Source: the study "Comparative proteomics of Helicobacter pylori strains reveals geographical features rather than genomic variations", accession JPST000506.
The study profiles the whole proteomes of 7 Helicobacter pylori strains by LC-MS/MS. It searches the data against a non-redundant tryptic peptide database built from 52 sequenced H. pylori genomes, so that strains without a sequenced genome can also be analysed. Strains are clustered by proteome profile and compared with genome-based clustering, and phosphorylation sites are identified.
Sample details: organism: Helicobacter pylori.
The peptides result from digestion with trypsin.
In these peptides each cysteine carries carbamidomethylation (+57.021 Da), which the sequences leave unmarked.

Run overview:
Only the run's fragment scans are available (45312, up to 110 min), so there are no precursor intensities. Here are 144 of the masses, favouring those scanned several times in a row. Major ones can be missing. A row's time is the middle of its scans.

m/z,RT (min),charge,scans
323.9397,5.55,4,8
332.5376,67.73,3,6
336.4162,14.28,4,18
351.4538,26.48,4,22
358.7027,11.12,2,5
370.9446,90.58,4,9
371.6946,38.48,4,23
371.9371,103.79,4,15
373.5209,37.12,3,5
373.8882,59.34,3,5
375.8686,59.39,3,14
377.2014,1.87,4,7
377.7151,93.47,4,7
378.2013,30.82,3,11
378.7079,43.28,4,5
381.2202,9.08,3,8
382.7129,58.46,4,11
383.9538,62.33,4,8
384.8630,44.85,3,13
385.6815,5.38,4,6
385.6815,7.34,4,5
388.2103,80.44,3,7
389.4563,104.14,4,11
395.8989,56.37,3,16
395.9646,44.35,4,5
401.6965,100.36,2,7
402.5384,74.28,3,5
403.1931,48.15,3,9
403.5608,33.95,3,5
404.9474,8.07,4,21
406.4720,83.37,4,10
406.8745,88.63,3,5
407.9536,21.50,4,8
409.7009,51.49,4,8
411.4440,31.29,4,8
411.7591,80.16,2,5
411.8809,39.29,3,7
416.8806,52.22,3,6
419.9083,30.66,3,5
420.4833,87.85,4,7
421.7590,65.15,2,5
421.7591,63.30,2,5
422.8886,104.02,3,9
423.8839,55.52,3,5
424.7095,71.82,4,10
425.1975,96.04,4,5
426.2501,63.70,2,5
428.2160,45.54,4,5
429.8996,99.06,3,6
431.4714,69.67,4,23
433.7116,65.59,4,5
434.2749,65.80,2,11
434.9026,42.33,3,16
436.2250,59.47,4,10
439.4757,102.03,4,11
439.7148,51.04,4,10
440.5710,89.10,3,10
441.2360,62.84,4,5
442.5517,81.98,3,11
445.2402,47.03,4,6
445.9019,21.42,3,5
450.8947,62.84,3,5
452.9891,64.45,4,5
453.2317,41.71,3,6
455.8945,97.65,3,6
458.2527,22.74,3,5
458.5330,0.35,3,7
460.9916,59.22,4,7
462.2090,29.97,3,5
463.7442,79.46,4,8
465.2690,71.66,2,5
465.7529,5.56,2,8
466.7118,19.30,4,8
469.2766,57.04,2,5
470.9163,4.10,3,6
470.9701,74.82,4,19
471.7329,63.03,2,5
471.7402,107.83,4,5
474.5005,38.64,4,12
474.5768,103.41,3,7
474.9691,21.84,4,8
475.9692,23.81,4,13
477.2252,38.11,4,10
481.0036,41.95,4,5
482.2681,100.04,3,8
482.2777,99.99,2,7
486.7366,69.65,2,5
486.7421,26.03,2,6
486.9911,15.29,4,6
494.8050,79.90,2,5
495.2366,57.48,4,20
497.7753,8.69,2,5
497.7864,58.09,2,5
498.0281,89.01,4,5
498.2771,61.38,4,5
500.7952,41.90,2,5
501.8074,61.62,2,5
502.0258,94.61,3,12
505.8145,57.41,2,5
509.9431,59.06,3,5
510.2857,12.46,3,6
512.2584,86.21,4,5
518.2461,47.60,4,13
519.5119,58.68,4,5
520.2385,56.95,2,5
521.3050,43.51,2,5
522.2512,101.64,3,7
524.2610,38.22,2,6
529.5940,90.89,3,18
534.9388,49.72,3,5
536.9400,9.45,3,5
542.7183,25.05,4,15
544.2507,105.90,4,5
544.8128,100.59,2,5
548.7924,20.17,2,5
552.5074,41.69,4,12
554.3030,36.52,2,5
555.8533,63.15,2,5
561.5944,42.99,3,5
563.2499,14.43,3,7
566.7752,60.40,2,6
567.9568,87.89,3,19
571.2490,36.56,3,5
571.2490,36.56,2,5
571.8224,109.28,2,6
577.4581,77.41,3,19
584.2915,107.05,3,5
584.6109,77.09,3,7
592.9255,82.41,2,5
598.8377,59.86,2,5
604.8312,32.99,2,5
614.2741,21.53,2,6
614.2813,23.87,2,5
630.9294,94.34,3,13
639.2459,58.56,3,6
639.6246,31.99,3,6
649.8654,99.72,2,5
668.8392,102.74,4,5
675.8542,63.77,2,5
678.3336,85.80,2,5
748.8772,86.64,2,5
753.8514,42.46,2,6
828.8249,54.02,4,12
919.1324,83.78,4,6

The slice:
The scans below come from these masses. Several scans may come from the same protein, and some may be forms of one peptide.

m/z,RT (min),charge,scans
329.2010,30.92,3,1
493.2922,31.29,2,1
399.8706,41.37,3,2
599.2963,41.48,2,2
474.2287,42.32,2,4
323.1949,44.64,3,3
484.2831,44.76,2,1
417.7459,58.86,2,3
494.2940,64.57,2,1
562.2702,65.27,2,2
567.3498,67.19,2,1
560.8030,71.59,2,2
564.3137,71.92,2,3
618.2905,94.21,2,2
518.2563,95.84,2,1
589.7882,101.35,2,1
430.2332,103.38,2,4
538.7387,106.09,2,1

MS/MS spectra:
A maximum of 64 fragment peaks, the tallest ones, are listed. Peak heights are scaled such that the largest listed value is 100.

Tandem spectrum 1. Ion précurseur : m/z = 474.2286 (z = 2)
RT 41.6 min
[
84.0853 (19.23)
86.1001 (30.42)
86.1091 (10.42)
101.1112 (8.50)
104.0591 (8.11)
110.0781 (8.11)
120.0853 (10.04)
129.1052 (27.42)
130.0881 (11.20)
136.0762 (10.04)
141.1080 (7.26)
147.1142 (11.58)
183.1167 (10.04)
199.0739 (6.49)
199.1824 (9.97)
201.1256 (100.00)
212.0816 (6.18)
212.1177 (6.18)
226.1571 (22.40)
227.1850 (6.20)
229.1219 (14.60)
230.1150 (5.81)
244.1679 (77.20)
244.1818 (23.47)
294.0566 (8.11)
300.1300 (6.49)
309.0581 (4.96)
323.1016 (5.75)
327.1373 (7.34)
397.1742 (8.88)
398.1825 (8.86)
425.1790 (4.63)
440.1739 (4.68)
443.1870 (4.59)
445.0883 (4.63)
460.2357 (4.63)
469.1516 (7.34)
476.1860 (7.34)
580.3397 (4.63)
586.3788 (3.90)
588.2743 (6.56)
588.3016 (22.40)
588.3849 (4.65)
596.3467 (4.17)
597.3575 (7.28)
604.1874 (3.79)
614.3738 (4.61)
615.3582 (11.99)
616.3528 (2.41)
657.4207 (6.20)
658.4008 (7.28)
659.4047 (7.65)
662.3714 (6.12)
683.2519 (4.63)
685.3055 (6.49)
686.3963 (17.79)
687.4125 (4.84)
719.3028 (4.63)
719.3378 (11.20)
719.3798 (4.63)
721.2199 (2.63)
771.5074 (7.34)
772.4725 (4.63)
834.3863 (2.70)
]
Best hit: DLMGATDPK
Confidence: 99%
Interpreted peaks: 130.0881 is y1-17, 147.1142 is y1, 201.1256 is a2, 226.1571 is y2-18, 229.1219 is b2, 230.1150 is int(GAT), 244.1679 is y2, 460.2357 is y4, 588.3016 is y6, 719.3378 is y7

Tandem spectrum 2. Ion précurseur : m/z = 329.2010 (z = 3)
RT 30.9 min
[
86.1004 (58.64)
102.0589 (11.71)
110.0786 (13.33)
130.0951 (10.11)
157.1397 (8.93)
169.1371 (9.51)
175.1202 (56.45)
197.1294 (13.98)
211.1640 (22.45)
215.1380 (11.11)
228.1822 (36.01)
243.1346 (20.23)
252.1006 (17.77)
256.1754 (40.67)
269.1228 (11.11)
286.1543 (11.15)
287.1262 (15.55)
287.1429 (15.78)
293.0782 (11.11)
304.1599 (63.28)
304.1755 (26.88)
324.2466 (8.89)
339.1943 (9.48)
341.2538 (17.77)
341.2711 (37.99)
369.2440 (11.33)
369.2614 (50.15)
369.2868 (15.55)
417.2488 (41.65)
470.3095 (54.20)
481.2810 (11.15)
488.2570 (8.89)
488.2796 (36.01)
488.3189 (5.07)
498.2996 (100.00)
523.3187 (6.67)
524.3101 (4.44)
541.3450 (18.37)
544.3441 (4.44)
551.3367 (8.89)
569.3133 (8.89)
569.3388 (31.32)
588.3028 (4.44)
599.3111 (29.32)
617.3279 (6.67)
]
Best hit: RVLEAIER
Confidence: 99%
Interpreted peaks: 175.1202 is y1, 215.1380 is int(LE-28), 228.1822 is a2, 243.1346 is int(LE), 256.1754 is b2, 286.1543 is y2-18, 304.1599 is y2, 341.2711 is a3, 369.2614 is b3, 417.2488 is y3, 470.3095 is a4, 481.2810 is b4-17, 488.2796 is y4, 498.2996 is b4, 541.3450 is a5, 551.3367 is b5-18, 569.3388 is b5, 599.3111 is y5-18, 617.3279 is y5

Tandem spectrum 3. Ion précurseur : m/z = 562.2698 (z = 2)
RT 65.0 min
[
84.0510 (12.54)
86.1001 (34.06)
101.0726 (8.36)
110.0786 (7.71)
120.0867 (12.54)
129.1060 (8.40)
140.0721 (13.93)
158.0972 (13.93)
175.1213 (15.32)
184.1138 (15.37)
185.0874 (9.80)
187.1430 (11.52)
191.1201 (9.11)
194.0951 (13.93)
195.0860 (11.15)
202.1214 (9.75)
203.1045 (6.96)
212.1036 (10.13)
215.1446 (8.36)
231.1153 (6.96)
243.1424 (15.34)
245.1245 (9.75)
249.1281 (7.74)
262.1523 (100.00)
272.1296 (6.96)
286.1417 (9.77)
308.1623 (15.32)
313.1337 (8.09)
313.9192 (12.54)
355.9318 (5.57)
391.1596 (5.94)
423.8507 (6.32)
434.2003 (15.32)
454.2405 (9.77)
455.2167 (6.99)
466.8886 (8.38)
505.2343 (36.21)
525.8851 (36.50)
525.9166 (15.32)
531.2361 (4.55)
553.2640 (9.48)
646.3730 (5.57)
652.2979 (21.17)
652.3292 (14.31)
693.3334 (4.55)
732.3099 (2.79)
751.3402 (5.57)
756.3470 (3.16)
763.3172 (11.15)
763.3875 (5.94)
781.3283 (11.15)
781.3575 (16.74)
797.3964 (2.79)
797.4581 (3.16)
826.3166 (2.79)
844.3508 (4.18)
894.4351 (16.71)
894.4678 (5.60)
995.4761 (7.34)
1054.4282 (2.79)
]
Best hit: QTLEFAGDSR
Confidence: 99%
Interpreted peaks: 101.0726 is a1, 175.1213 is y1, 202.1214 is a2, 212.1036 is b2-18, 245.1245 is y2-17, 262.1523 is y2, 391.1596 is int(FAGD), 434.2003 is y4, 455.2167 is b4-17, 505.2343 is y5, 553.2640 is precursor-18^2, 652.2979 is y6, 781.3575 is y7, 894.4351 is y8, 995.4761 is y9

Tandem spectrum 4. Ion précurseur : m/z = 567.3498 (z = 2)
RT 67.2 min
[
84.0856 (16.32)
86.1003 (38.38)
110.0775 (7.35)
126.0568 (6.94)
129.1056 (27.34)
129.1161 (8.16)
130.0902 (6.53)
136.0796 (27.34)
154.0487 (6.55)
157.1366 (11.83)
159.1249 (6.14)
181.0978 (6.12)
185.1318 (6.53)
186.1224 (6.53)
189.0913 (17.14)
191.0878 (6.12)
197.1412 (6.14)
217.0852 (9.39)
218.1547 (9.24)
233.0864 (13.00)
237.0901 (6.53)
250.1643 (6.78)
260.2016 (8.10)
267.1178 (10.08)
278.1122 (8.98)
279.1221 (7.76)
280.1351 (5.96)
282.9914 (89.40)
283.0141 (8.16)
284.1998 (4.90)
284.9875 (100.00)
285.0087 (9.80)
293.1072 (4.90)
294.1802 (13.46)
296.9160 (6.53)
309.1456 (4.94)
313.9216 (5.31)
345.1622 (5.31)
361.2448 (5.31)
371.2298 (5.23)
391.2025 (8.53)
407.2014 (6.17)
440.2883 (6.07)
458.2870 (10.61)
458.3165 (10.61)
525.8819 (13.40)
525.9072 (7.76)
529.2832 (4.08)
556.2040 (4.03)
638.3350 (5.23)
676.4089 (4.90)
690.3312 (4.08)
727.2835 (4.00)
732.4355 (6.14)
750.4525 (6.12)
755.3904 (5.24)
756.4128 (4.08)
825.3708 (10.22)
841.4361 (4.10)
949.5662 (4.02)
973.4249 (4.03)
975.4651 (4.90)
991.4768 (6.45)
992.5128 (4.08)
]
Best hit: no peptide assigned

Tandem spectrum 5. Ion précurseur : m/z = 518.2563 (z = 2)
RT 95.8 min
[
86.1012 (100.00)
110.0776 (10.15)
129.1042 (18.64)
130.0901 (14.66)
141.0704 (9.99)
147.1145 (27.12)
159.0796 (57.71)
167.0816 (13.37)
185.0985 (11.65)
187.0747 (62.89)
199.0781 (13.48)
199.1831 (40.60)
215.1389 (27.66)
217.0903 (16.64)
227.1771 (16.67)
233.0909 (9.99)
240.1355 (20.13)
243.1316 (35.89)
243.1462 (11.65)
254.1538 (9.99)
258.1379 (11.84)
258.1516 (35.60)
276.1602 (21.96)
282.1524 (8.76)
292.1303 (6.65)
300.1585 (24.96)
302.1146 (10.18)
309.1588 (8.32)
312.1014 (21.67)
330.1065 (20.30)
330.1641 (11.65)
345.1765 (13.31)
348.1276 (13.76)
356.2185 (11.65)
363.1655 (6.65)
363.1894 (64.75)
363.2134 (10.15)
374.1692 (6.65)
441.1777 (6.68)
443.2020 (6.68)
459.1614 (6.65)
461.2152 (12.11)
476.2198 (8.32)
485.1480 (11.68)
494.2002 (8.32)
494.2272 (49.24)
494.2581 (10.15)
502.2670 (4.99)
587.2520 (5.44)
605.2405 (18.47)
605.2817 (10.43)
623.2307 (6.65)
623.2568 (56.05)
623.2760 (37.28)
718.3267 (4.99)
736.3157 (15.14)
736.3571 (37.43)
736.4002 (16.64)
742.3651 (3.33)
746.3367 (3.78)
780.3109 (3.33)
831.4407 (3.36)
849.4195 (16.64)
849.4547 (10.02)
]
Best hit: DALIEMSEK
Confidence: 99%
Interpreted peaks: 129.1042 is y1-18, 130.0901 is y1-17, 147.1145 is y1, 159.0796 is a2, 187.0747 is b2, 258.1516 is y2-18, 276.1602 is y2, 282.1524 is b3-18, 300.1585 is b3, 345.1765 is y3-18, 348.1276 is int(EMS), 363.1894 is y3, 476.2198 is y4-18, 494.2272 is y4, 623.2760 is y5, 736.3571 is y6, 742.3651 is b7-18, 831.4407 is y7-18, 849.4547 is y7

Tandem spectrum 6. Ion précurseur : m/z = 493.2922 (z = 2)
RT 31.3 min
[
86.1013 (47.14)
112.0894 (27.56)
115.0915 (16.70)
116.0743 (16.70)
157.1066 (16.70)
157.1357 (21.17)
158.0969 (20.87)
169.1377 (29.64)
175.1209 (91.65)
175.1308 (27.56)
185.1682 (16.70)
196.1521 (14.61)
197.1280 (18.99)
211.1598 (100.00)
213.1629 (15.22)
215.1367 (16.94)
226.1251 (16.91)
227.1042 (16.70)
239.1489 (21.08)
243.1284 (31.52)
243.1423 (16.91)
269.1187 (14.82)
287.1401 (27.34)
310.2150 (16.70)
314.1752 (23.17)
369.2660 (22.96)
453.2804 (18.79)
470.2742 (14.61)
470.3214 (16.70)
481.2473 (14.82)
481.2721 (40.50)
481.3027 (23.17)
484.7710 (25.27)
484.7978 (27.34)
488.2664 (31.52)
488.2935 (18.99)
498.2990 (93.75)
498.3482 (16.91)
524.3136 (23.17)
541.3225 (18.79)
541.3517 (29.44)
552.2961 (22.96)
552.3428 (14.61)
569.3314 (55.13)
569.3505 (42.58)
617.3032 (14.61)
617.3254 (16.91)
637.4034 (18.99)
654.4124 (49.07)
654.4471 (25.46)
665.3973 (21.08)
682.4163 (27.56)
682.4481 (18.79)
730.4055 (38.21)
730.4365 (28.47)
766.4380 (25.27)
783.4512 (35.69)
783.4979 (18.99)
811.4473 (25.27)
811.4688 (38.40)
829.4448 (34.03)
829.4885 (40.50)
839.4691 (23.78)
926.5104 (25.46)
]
Same neutral mass as scan 2, at another charge and at about the same time. The peaks in common include that scan's b3, b4, b5, y1 and y5.
Best hit: RVLEAIER
Confidence: 99%
Interpreted peaks: 157.1066 is y1-18, 175.1209 is y1, 239.1489 is b2-17, 287.1401 is y2-17, 369.2660 is b3, 470.2742 is y4-18, 481.2721 is b4-17, 484.7710 is precursor-17^2, 498.2990 is b4, 569.3314 is b5, 617.3254 is y5, 665.3973 is b6-17, 682.4163 is b6, 730.4055 is y6, 811.4688 is b7, 829.4885 is y7

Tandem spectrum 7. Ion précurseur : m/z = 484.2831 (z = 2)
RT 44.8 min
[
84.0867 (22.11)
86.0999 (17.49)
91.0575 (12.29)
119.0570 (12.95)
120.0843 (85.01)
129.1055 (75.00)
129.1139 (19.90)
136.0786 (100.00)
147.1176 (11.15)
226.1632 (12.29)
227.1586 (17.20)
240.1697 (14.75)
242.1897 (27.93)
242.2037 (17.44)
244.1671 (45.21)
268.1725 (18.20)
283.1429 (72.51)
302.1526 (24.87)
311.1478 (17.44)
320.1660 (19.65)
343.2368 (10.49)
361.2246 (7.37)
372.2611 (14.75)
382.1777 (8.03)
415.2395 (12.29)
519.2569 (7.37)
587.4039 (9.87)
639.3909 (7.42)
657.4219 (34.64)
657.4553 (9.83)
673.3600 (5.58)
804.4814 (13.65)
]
Best hit: YFATLKPK
Confidence: 90%
Interpreted peaks: 136.0786 is Y immonium, 244.1671 is y2, 283.1429 is a2, 343.2368 is int(TLK), 372.2611 is y3, 382.1777 is b3, 657.4219 is y6

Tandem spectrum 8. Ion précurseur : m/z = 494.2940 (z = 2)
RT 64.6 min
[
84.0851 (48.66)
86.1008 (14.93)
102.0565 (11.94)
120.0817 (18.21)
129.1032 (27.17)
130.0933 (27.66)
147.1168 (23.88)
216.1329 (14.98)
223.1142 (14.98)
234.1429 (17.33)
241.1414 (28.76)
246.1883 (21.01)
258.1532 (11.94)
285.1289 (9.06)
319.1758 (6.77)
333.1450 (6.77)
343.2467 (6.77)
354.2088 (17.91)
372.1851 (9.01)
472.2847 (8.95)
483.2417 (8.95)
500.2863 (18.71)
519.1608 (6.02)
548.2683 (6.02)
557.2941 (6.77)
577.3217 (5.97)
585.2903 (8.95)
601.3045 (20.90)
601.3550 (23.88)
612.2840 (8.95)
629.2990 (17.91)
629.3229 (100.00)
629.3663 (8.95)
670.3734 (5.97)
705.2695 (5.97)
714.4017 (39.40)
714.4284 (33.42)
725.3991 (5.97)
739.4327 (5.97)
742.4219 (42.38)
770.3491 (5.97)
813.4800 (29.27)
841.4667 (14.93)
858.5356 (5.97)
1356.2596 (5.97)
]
Best hit: TRLEELVK
Confidence: 90%
Interpreted peaks: 129.1032 is y1-18, 258.1532 is b2, 343.2467 is a3, 354.2088 is b3-17, 472.2847 is a4, 500.2863 is b4, 629.3229 is b5, 742.4219 is b6, 813.4800 is a7, 841.4667 is b7

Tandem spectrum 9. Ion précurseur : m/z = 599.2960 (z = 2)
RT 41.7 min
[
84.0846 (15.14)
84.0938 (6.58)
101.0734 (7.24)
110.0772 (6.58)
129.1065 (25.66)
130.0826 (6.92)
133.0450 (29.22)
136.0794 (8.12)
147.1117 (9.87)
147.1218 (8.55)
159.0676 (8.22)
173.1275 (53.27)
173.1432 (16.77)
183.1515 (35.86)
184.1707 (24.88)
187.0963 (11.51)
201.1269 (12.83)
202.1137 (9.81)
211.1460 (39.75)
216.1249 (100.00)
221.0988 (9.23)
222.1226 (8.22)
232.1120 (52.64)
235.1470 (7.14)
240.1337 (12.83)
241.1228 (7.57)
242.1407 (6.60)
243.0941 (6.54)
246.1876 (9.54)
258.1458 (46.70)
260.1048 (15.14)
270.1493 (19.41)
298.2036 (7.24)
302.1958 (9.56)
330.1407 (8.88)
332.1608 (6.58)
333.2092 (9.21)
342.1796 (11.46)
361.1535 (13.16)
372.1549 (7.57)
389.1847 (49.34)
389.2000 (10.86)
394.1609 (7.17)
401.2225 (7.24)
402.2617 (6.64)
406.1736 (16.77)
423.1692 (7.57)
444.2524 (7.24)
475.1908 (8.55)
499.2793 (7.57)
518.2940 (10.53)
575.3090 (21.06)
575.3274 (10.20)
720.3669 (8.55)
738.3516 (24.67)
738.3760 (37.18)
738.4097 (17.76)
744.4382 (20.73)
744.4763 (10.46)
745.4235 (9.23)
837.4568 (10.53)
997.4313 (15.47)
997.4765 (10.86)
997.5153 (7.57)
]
Best hit: TVCVYGGQSVK
Confidence: 99%
Interpreted peaks: 147.1117 is y1, 173.1275 is a2, 201.1269 is b2, 333.2092 is y3, 361.1535 is b3, 444.2524 is y4-17, 518.2940 is y5, 575.3090 is y6, 720.3669 is y7-18, 738.3760 is y7, 837.4568 is y8, 997.4765 is y9

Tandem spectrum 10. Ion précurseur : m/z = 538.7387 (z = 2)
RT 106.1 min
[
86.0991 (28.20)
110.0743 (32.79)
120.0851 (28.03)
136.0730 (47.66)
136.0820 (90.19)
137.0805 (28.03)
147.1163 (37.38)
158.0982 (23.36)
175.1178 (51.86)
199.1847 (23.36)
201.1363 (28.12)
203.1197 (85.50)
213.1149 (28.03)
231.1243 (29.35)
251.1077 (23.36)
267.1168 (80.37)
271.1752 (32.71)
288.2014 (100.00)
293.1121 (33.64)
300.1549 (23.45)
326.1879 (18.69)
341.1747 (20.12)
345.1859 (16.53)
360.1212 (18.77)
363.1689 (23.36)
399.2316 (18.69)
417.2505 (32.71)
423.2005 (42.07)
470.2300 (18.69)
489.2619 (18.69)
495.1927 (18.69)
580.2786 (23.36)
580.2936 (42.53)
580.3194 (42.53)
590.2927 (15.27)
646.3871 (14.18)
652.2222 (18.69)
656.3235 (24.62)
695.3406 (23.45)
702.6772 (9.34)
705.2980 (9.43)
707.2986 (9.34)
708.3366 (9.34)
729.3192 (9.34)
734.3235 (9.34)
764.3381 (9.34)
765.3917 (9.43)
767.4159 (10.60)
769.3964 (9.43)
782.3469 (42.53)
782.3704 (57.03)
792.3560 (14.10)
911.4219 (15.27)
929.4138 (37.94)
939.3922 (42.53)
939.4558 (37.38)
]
Best hit: M[+15.9949]FSDYELR
Confidence: 99%
Interpreted peaks: 86.0991 is L/I immonium, 136.0730 is Y immonium, 175.1178 is y1, 267.1168 is a2, 271.1752 is y2-17, 288.2014 is y2, 399.2316 is y3-18, 417.2505 is y3, 580.3194 is y4, 695.3406 is y5, 782.3704 is y6, 911.4219 is y7-18

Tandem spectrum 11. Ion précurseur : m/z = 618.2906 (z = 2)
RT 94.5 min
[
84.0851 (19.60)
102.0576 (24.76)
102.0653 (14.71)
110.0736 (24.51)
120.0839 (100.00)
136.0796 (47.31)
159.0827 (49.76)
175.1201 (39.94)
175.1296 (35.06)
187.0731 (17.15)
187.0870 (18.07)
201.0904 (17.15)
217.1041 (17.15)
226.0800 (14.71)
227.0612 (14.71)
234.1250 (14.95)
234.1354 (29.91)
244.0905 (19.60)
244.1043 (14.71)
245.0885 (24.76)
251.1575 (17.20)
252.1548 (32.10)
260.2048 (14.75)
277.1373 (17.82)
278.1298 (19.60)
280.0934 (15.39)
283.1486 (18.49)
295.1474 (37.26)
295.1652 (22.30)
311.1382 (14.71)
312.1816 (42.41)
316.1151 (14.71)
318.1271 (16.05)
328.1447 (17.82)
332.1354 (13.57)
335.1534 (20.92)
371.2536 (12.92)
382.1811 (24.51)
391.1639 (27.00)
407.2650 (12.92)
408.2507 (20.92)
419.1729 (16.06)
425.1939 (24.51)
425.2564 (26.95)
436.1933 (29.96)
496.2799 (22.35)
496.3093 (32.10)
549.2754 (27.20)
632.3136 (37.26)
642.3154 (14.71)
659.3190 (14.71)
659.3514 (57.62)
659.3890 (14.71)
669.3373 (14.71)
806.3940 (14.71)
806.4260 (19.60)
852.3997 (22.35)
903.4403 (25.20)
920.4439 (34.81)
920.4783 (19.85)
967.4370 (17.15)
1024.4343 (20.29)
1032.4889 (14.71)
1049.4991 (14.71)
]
Best hit: DAENFYAIHR
Confidence: 99%
Interpreted peaks: 110.0736 is H immonium, 175.1201 is y1, 187.0731 is b2, 295.1474 is y2-17, 312.1816 is y2, 316.1151 is b3, 391.1639 is int(ENF), 425.2564 is y3, 659.3514 is y5, 806.4260 is y6, 903.4403 is y7-17, 920.4783 is y7, 1032.4889 is y8-17, 1049.4991 is y8

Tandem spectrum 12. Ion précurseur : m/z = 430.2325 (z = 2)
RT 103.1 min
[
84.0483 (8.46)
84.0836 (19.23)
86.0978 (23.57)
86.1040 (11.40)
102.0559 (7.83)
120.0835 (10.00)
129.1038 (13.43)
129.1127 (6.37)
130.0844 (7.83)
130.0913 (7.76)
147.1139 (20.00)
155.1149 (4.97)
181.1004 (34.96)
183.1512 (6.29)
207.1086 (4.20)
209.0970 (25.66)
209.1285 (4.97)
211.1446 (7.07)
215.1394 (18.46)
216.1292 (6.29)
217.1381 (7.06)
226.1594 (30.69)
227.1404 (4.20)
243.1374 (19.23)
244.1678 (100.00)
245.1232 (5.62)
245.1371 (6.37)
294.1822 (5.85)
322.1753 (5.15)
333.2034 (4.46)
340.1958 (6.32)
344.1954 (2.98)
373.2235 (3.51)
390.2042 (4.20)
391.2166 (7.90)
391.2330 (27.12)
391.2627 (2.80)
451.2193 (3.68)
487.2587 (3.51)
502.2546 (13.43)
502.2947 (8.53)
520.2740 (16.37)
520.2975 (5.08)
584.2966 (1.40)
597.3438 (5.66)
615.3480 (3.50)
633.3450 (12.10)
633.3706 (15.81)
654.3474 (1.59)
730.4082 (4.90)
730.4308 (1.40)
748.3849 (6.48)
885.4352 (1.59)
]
Best hit: EPLEFPK
Confidence: 99%
Interpreted peaks: 86.0978 is L/I immonium, 102.0559 is a1, 120.0835 is F immonium, 129.1038 is y1-18, 130.0844 is y1-17, 147.1139 is y1, 183.1512 is int(PL-28), 211.1446 is int(PL), 227.1404 is y2-17, 244.1678 is y2, 322.1753 is b3-18, 373.2235 is y3-18, 390.2042 is int(LEF), 391.2330 is y3, 451.2193 is b4-18, 487.2587 is int(PLEF), 520.2740 is y4, 615.3480 is y5-18, 633.3706 is y5, 730.4082 is y6

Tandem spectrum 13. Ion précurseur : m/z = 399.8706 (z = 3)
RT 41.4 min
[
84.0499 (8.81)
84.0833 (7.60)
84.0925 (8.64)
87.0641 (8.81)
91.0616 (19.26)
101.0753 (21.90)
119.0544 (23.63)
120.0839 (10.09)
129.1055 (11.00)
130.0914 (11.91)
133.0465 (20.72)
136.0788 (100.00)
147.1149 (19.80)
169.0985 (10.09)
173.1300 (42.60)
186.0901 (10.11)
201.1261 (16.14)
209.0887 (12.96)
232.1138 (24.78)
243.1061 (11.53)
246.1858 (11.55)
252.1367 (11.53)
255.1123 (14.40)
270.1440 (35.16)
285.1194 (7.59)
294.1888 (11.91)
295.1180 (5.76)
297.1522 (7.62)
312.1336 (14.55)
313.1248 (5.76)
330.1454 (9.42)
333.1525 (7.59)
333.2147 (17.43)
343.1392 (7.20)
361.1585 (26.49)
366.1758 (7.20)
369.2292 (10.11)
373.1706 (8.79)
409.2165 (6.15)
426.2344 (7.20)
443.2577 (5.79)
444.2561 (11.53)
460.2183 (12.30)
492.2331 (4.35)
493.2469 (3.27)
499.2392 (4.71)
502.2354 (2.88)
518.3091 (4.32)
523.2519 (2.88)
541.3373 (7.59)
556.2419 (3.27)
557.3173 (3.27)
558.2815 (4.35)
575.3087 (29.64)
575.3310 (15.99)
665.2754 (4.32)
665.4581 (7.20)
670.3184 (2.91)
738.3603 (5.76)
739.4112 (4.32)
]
The same neutral mass as scan 9, at another charge and at about the same time. Shared peaks include that scan's b2, b3, y1, y3 and y6.
Best hit: TVCVYGGQSVK
Confidence: 99%
Interpreted peaks: 136.0788 is Y immonium, 147.1149 is y1, 173.1300 is a2, 201.1261 is b2, 246.1858 is y2, 330.1454 is int(GGQS), 333.1525 is a3, 333.2147 is y3, 343.1392 is b3-18, 361.1585 is b3, 443.2577 is y4-18, 444.2561 is y4-17, 460.2183 is b4, 499.2392 is y9^2, 557.3173 is y6-18, 558.2815 is y6-17, 575.3087 is y6

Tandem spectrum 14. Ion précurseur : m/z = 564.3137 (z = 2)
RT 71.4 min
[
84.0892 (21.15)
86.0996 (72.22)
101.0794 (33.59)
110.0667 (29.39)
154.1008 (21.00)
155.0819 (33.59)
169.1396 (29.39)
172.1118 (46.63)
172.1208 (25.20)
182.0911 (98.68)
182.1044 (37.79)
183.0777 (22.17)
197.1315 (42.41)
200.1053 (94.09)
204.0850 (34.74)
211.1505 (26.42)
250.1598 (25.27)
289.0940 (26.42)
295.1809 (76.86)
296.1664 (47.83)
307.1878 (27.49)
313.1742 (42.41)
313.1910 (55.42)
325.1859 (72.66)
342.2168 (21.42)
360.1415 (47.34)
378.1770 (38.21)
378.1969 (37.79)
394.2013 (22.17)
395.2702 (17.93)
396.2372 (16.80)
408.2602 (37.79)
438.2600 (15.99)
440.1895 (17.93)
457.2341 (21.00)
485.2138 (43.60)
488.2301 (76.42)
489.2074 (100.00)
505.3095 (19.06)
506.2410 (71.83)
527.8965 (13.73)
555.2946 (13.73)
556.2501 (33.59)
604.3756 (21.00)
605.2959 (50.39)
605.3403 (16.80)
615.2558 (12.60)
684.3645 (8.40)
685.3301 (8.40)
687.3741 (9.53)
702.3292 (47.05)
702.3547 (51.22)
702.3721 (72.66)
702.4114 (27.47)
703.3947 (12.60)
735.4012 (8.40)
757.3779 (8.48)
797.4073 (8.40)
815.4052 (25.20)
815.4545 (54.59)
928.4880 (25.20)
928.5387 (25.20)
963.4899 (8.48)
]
Best hit: QAILPVQCAK
Confidence: 99%
Interpreted peaks: 86.0996 is L/I immonium, 172.1118 is a2, 182.0911 is b2-18, 183.0777 is b2-17, 200.1053 is b2, 295.1809 is b3-18, 296.1664 is b3-17, 313.1910 is b3, 378.1770 is y3, 395.2702 is int(AILP), 408.2602 is b4-18, 488.2301 is y4-18, 489.2074 is y4-17, 505.3095 is b5-18, 506.2410 is y4, 604.3756 is b6-18, 605.2959 is y5, 685.3301 is y6-17, 702.3547 is y6, 815.4545 is y7, 928.5387 is y8, 963.4899 is b9-18

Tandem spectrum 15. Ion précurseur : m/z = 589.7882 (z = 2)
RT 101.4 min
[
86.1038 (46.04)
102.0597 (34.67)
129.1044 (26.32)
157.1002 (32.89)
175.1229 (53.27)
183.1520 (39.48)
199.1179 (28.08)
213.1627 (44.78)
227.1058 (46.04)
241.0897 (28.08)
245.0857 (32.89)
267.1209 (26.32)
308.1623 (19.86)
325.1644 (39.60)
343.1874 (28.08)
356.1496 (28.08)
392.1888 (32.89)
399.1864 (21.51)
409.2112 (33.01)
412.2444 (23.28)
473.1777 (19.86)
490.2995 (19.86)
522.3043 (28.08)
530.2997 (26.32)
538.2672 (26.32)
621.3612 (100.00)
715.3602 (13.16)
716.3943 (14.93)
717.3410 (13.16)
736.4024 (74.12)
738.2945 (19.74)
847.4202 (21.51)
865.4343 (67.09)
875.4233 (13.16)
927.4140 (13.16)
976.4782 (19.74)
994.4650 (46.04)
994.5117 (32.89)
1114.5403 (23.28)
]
Best hit: SPEEDVIAYR
Confidence: 99%
Interpreted peaks: 157.1002 is a2, 392.1888 is y3-17, 409.2112 is y3, 522.3043 is y4, 621.3612 is y5, 736.4024 is y6, 847.4202 is y7-18, 865.4343 is y7, 976.4782 is y8-18, 994.4650 is y8

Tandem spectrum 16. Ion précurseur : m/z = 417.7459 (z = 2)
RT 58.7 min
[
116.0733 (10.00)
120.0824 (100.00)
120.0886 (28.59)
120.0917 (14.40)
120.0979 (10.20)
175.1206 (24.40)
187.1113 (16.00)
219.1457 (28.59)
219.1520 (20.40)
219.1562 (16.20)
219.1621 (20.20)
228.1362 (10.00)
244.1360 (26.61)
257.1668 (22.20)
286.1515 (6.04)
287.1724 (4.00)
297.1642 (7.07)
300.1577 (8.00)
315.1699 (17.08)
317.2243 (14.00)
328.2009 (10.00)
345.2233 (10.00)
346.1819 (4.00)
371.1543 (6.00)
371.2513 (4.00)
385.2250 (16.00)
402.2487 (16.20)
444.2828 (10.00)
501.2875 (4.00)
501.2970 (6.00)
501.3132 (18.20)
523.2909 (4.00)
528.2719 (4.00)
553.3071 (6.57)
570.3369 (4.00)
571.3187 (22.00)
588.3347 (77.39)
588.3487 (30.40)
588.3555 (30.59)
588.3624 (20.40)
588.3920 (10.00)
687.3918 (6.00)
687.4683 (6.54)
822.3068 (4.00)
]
Best hit: FVSVGAVR
Confidence: 99%
Interpreted peaks: 120.0824 is F immonium, 175.1206 is y1, 219.1520 is a2, 228.1362 is int(VGA), 315.1699 is int(SVGA), 328.2009 is y3-17, 345.2233 is y3, 385.2250 is y4-17, 402.2487 is y4, 501.3132 is y5, 570.3369 is y6-18, 571.3187 is y6-17, 588.3487 is y6

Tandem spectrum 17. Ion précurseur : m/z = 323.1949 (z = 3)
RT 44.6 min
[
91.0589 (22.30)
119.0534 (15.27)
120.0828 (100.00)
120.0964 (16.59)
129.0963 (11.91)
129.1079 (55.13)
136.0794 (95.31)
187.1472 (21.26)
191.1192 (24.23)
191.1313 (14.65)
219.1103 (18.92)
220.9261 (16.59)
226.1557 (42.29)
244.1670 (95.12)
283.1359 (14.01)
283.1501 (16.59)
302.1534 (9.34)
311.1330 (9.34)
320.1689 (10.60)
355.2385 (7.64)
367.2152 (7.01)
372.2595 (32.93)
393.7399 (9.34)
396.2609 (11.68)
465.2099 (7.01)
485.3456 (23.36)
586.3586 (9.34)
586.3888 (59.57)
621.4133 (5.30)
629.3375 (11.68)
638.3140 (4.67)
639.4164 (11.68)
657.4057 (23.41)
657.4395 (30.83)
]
Best hit: YFATLKPK
Confidence: 99%
Interpreted peaks: 120.0828 is F immonium, 226.1557 is y2-18, 244.1670 is y2, 311.1330 is b2, 355.2385 is y3-17, 372.2595 is y3, 393.7399 is y7-18^2, 465.2099 is b4-18, 485.3456 is y4, 586.3888 is y5, 639.4164 is y6-18, 657.4395 is y6

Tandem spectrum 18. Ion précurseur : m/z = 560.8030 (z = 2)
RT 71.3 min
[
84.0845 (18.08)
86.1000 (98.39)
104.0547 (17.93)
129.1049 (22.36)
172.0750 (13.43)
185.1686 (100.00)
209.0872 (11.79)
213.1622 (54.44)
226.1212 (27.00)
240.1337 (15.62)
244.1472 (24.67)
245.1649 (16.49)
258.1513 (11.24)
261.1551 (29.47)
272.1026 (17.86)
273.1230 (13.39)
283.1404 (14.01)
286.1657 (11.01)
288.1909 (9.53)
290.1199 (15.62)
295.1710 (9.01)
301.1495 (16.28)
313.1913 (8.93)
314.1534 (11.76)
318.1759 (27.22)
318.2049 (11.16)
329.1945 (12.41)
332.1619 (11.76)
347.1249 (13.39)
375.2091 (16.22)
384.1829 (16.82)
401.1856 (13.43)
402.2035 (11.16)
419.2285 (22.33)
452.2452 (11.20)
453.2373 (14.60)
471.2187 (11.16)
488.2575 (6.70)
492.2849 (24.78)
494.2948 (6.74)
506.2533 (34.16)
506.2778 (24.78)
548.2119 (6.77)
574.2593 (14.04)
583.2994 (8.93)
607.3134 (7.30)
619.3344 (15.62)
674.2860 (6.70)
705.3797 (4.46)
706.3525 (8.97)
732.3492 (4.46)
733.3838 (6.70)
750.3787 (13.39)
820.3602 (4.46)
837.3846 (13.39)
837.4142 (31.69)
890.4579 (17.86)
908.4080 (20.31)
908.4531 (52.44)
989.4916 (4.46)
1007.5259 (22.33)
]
Best hit: IVASMLSTGNK
Confidence: 99%
Interpreted peaks: 104.0547 is M immonium, 213.1622 is b2, 261.1551 is y2, 301.1495 is y3-17, 314.1534 is int(SML-18), 318.1759 is y3, 332.1619 is int(SML), 402.2035 is y4-17, 419.2285 is y4, 506.2533 is y5, 619.3344 is y6, 750.3787 is y7, 837.4142 is y8, 908.4531 is y9, 989.4916 is y10-18, 1007.5259 is y10

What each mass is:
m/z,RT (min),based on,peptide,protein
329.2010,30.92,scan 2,RVLEAIER,"Cytochrome c oxidase, monoheme subunit, membrane-bound (FixO) (O24956)"
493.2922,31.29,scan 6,RVLEAIER,"Cytochrome c oxidase, monoheme subunit, membrane-bound (FixO) (O24956)"
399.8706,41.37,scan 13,TVCVYGGQSVK,rhpA
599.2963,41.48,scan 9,TVCVYGGQSVK,rhpA
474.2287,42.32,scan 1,DLMGATDPK,ndk
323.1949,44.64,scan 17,YFATLKPK,KpsF/GutQ family sugar-phosphate isomerase (A0AAE7DVZ1)
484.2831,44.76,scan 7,YFATLKPK,KpsF/GutQ family sugar-phosphate isomerase (A0AAE7DVZ1)
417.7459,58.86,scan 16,FVSVGAVR,Fibronectin type III domain-containing protein (A0ABD7CEB1)
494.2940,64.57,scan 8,TRLEELVK,HlyC/CorC family transporter (A0A221J920)
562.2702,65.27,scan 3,QTLEFAGDSR,Carbon-nitrogen hydrolase family protein (A0A7K1NYI6)
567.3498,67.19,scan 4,not assigned,-
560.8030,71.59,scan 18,IVASMLSTGNK,a variant or close relative of KpsF/GutQ family sugar-phosphate isomerase (A0AAE7DVZ1)
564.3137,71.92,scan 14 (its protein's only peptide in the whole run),QAILPVQCAK,a variant or close relative of prmA (rests on one peptide)
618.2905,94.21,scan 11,DAENFYAIHR,ndk
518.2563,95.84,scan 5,DALIEMSEK,KpsF/GutQ family sugar-phosphate isomerase (A0AAE7DVZ1) (or a close relative)
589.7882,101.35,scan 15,SPEEDVIAYR,Fibronectin type III domain-containing protein (A0ABD7CEB1)
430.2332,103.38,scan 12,EPLEFPK,Response regulator (A0AB37V143)
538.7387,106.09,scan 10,M[+15.9949]FSDYELR,HP_0415 (or a close relative)

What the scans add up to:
- Scans 1 and 11: 2 peptides of Nucleoside diphosphate kinase (ndk, P56075). These scans cover residues 45-54 and 87-95 of its 137 residues.
- Scans 5, 7, 17 and 18: 3 peptides of KpsF/GutQ family sugar-phosphate isomerase (HK440_07725, A0AAE7DVZ1) or of its close relatives.
- Scans 15 and 16: 2 peptides of Fibronectin type III domain-containing protein (HGK51_03650, A0ABD7CEB1). These scans cover residues 178-185 and 254-263 of its 415 residues.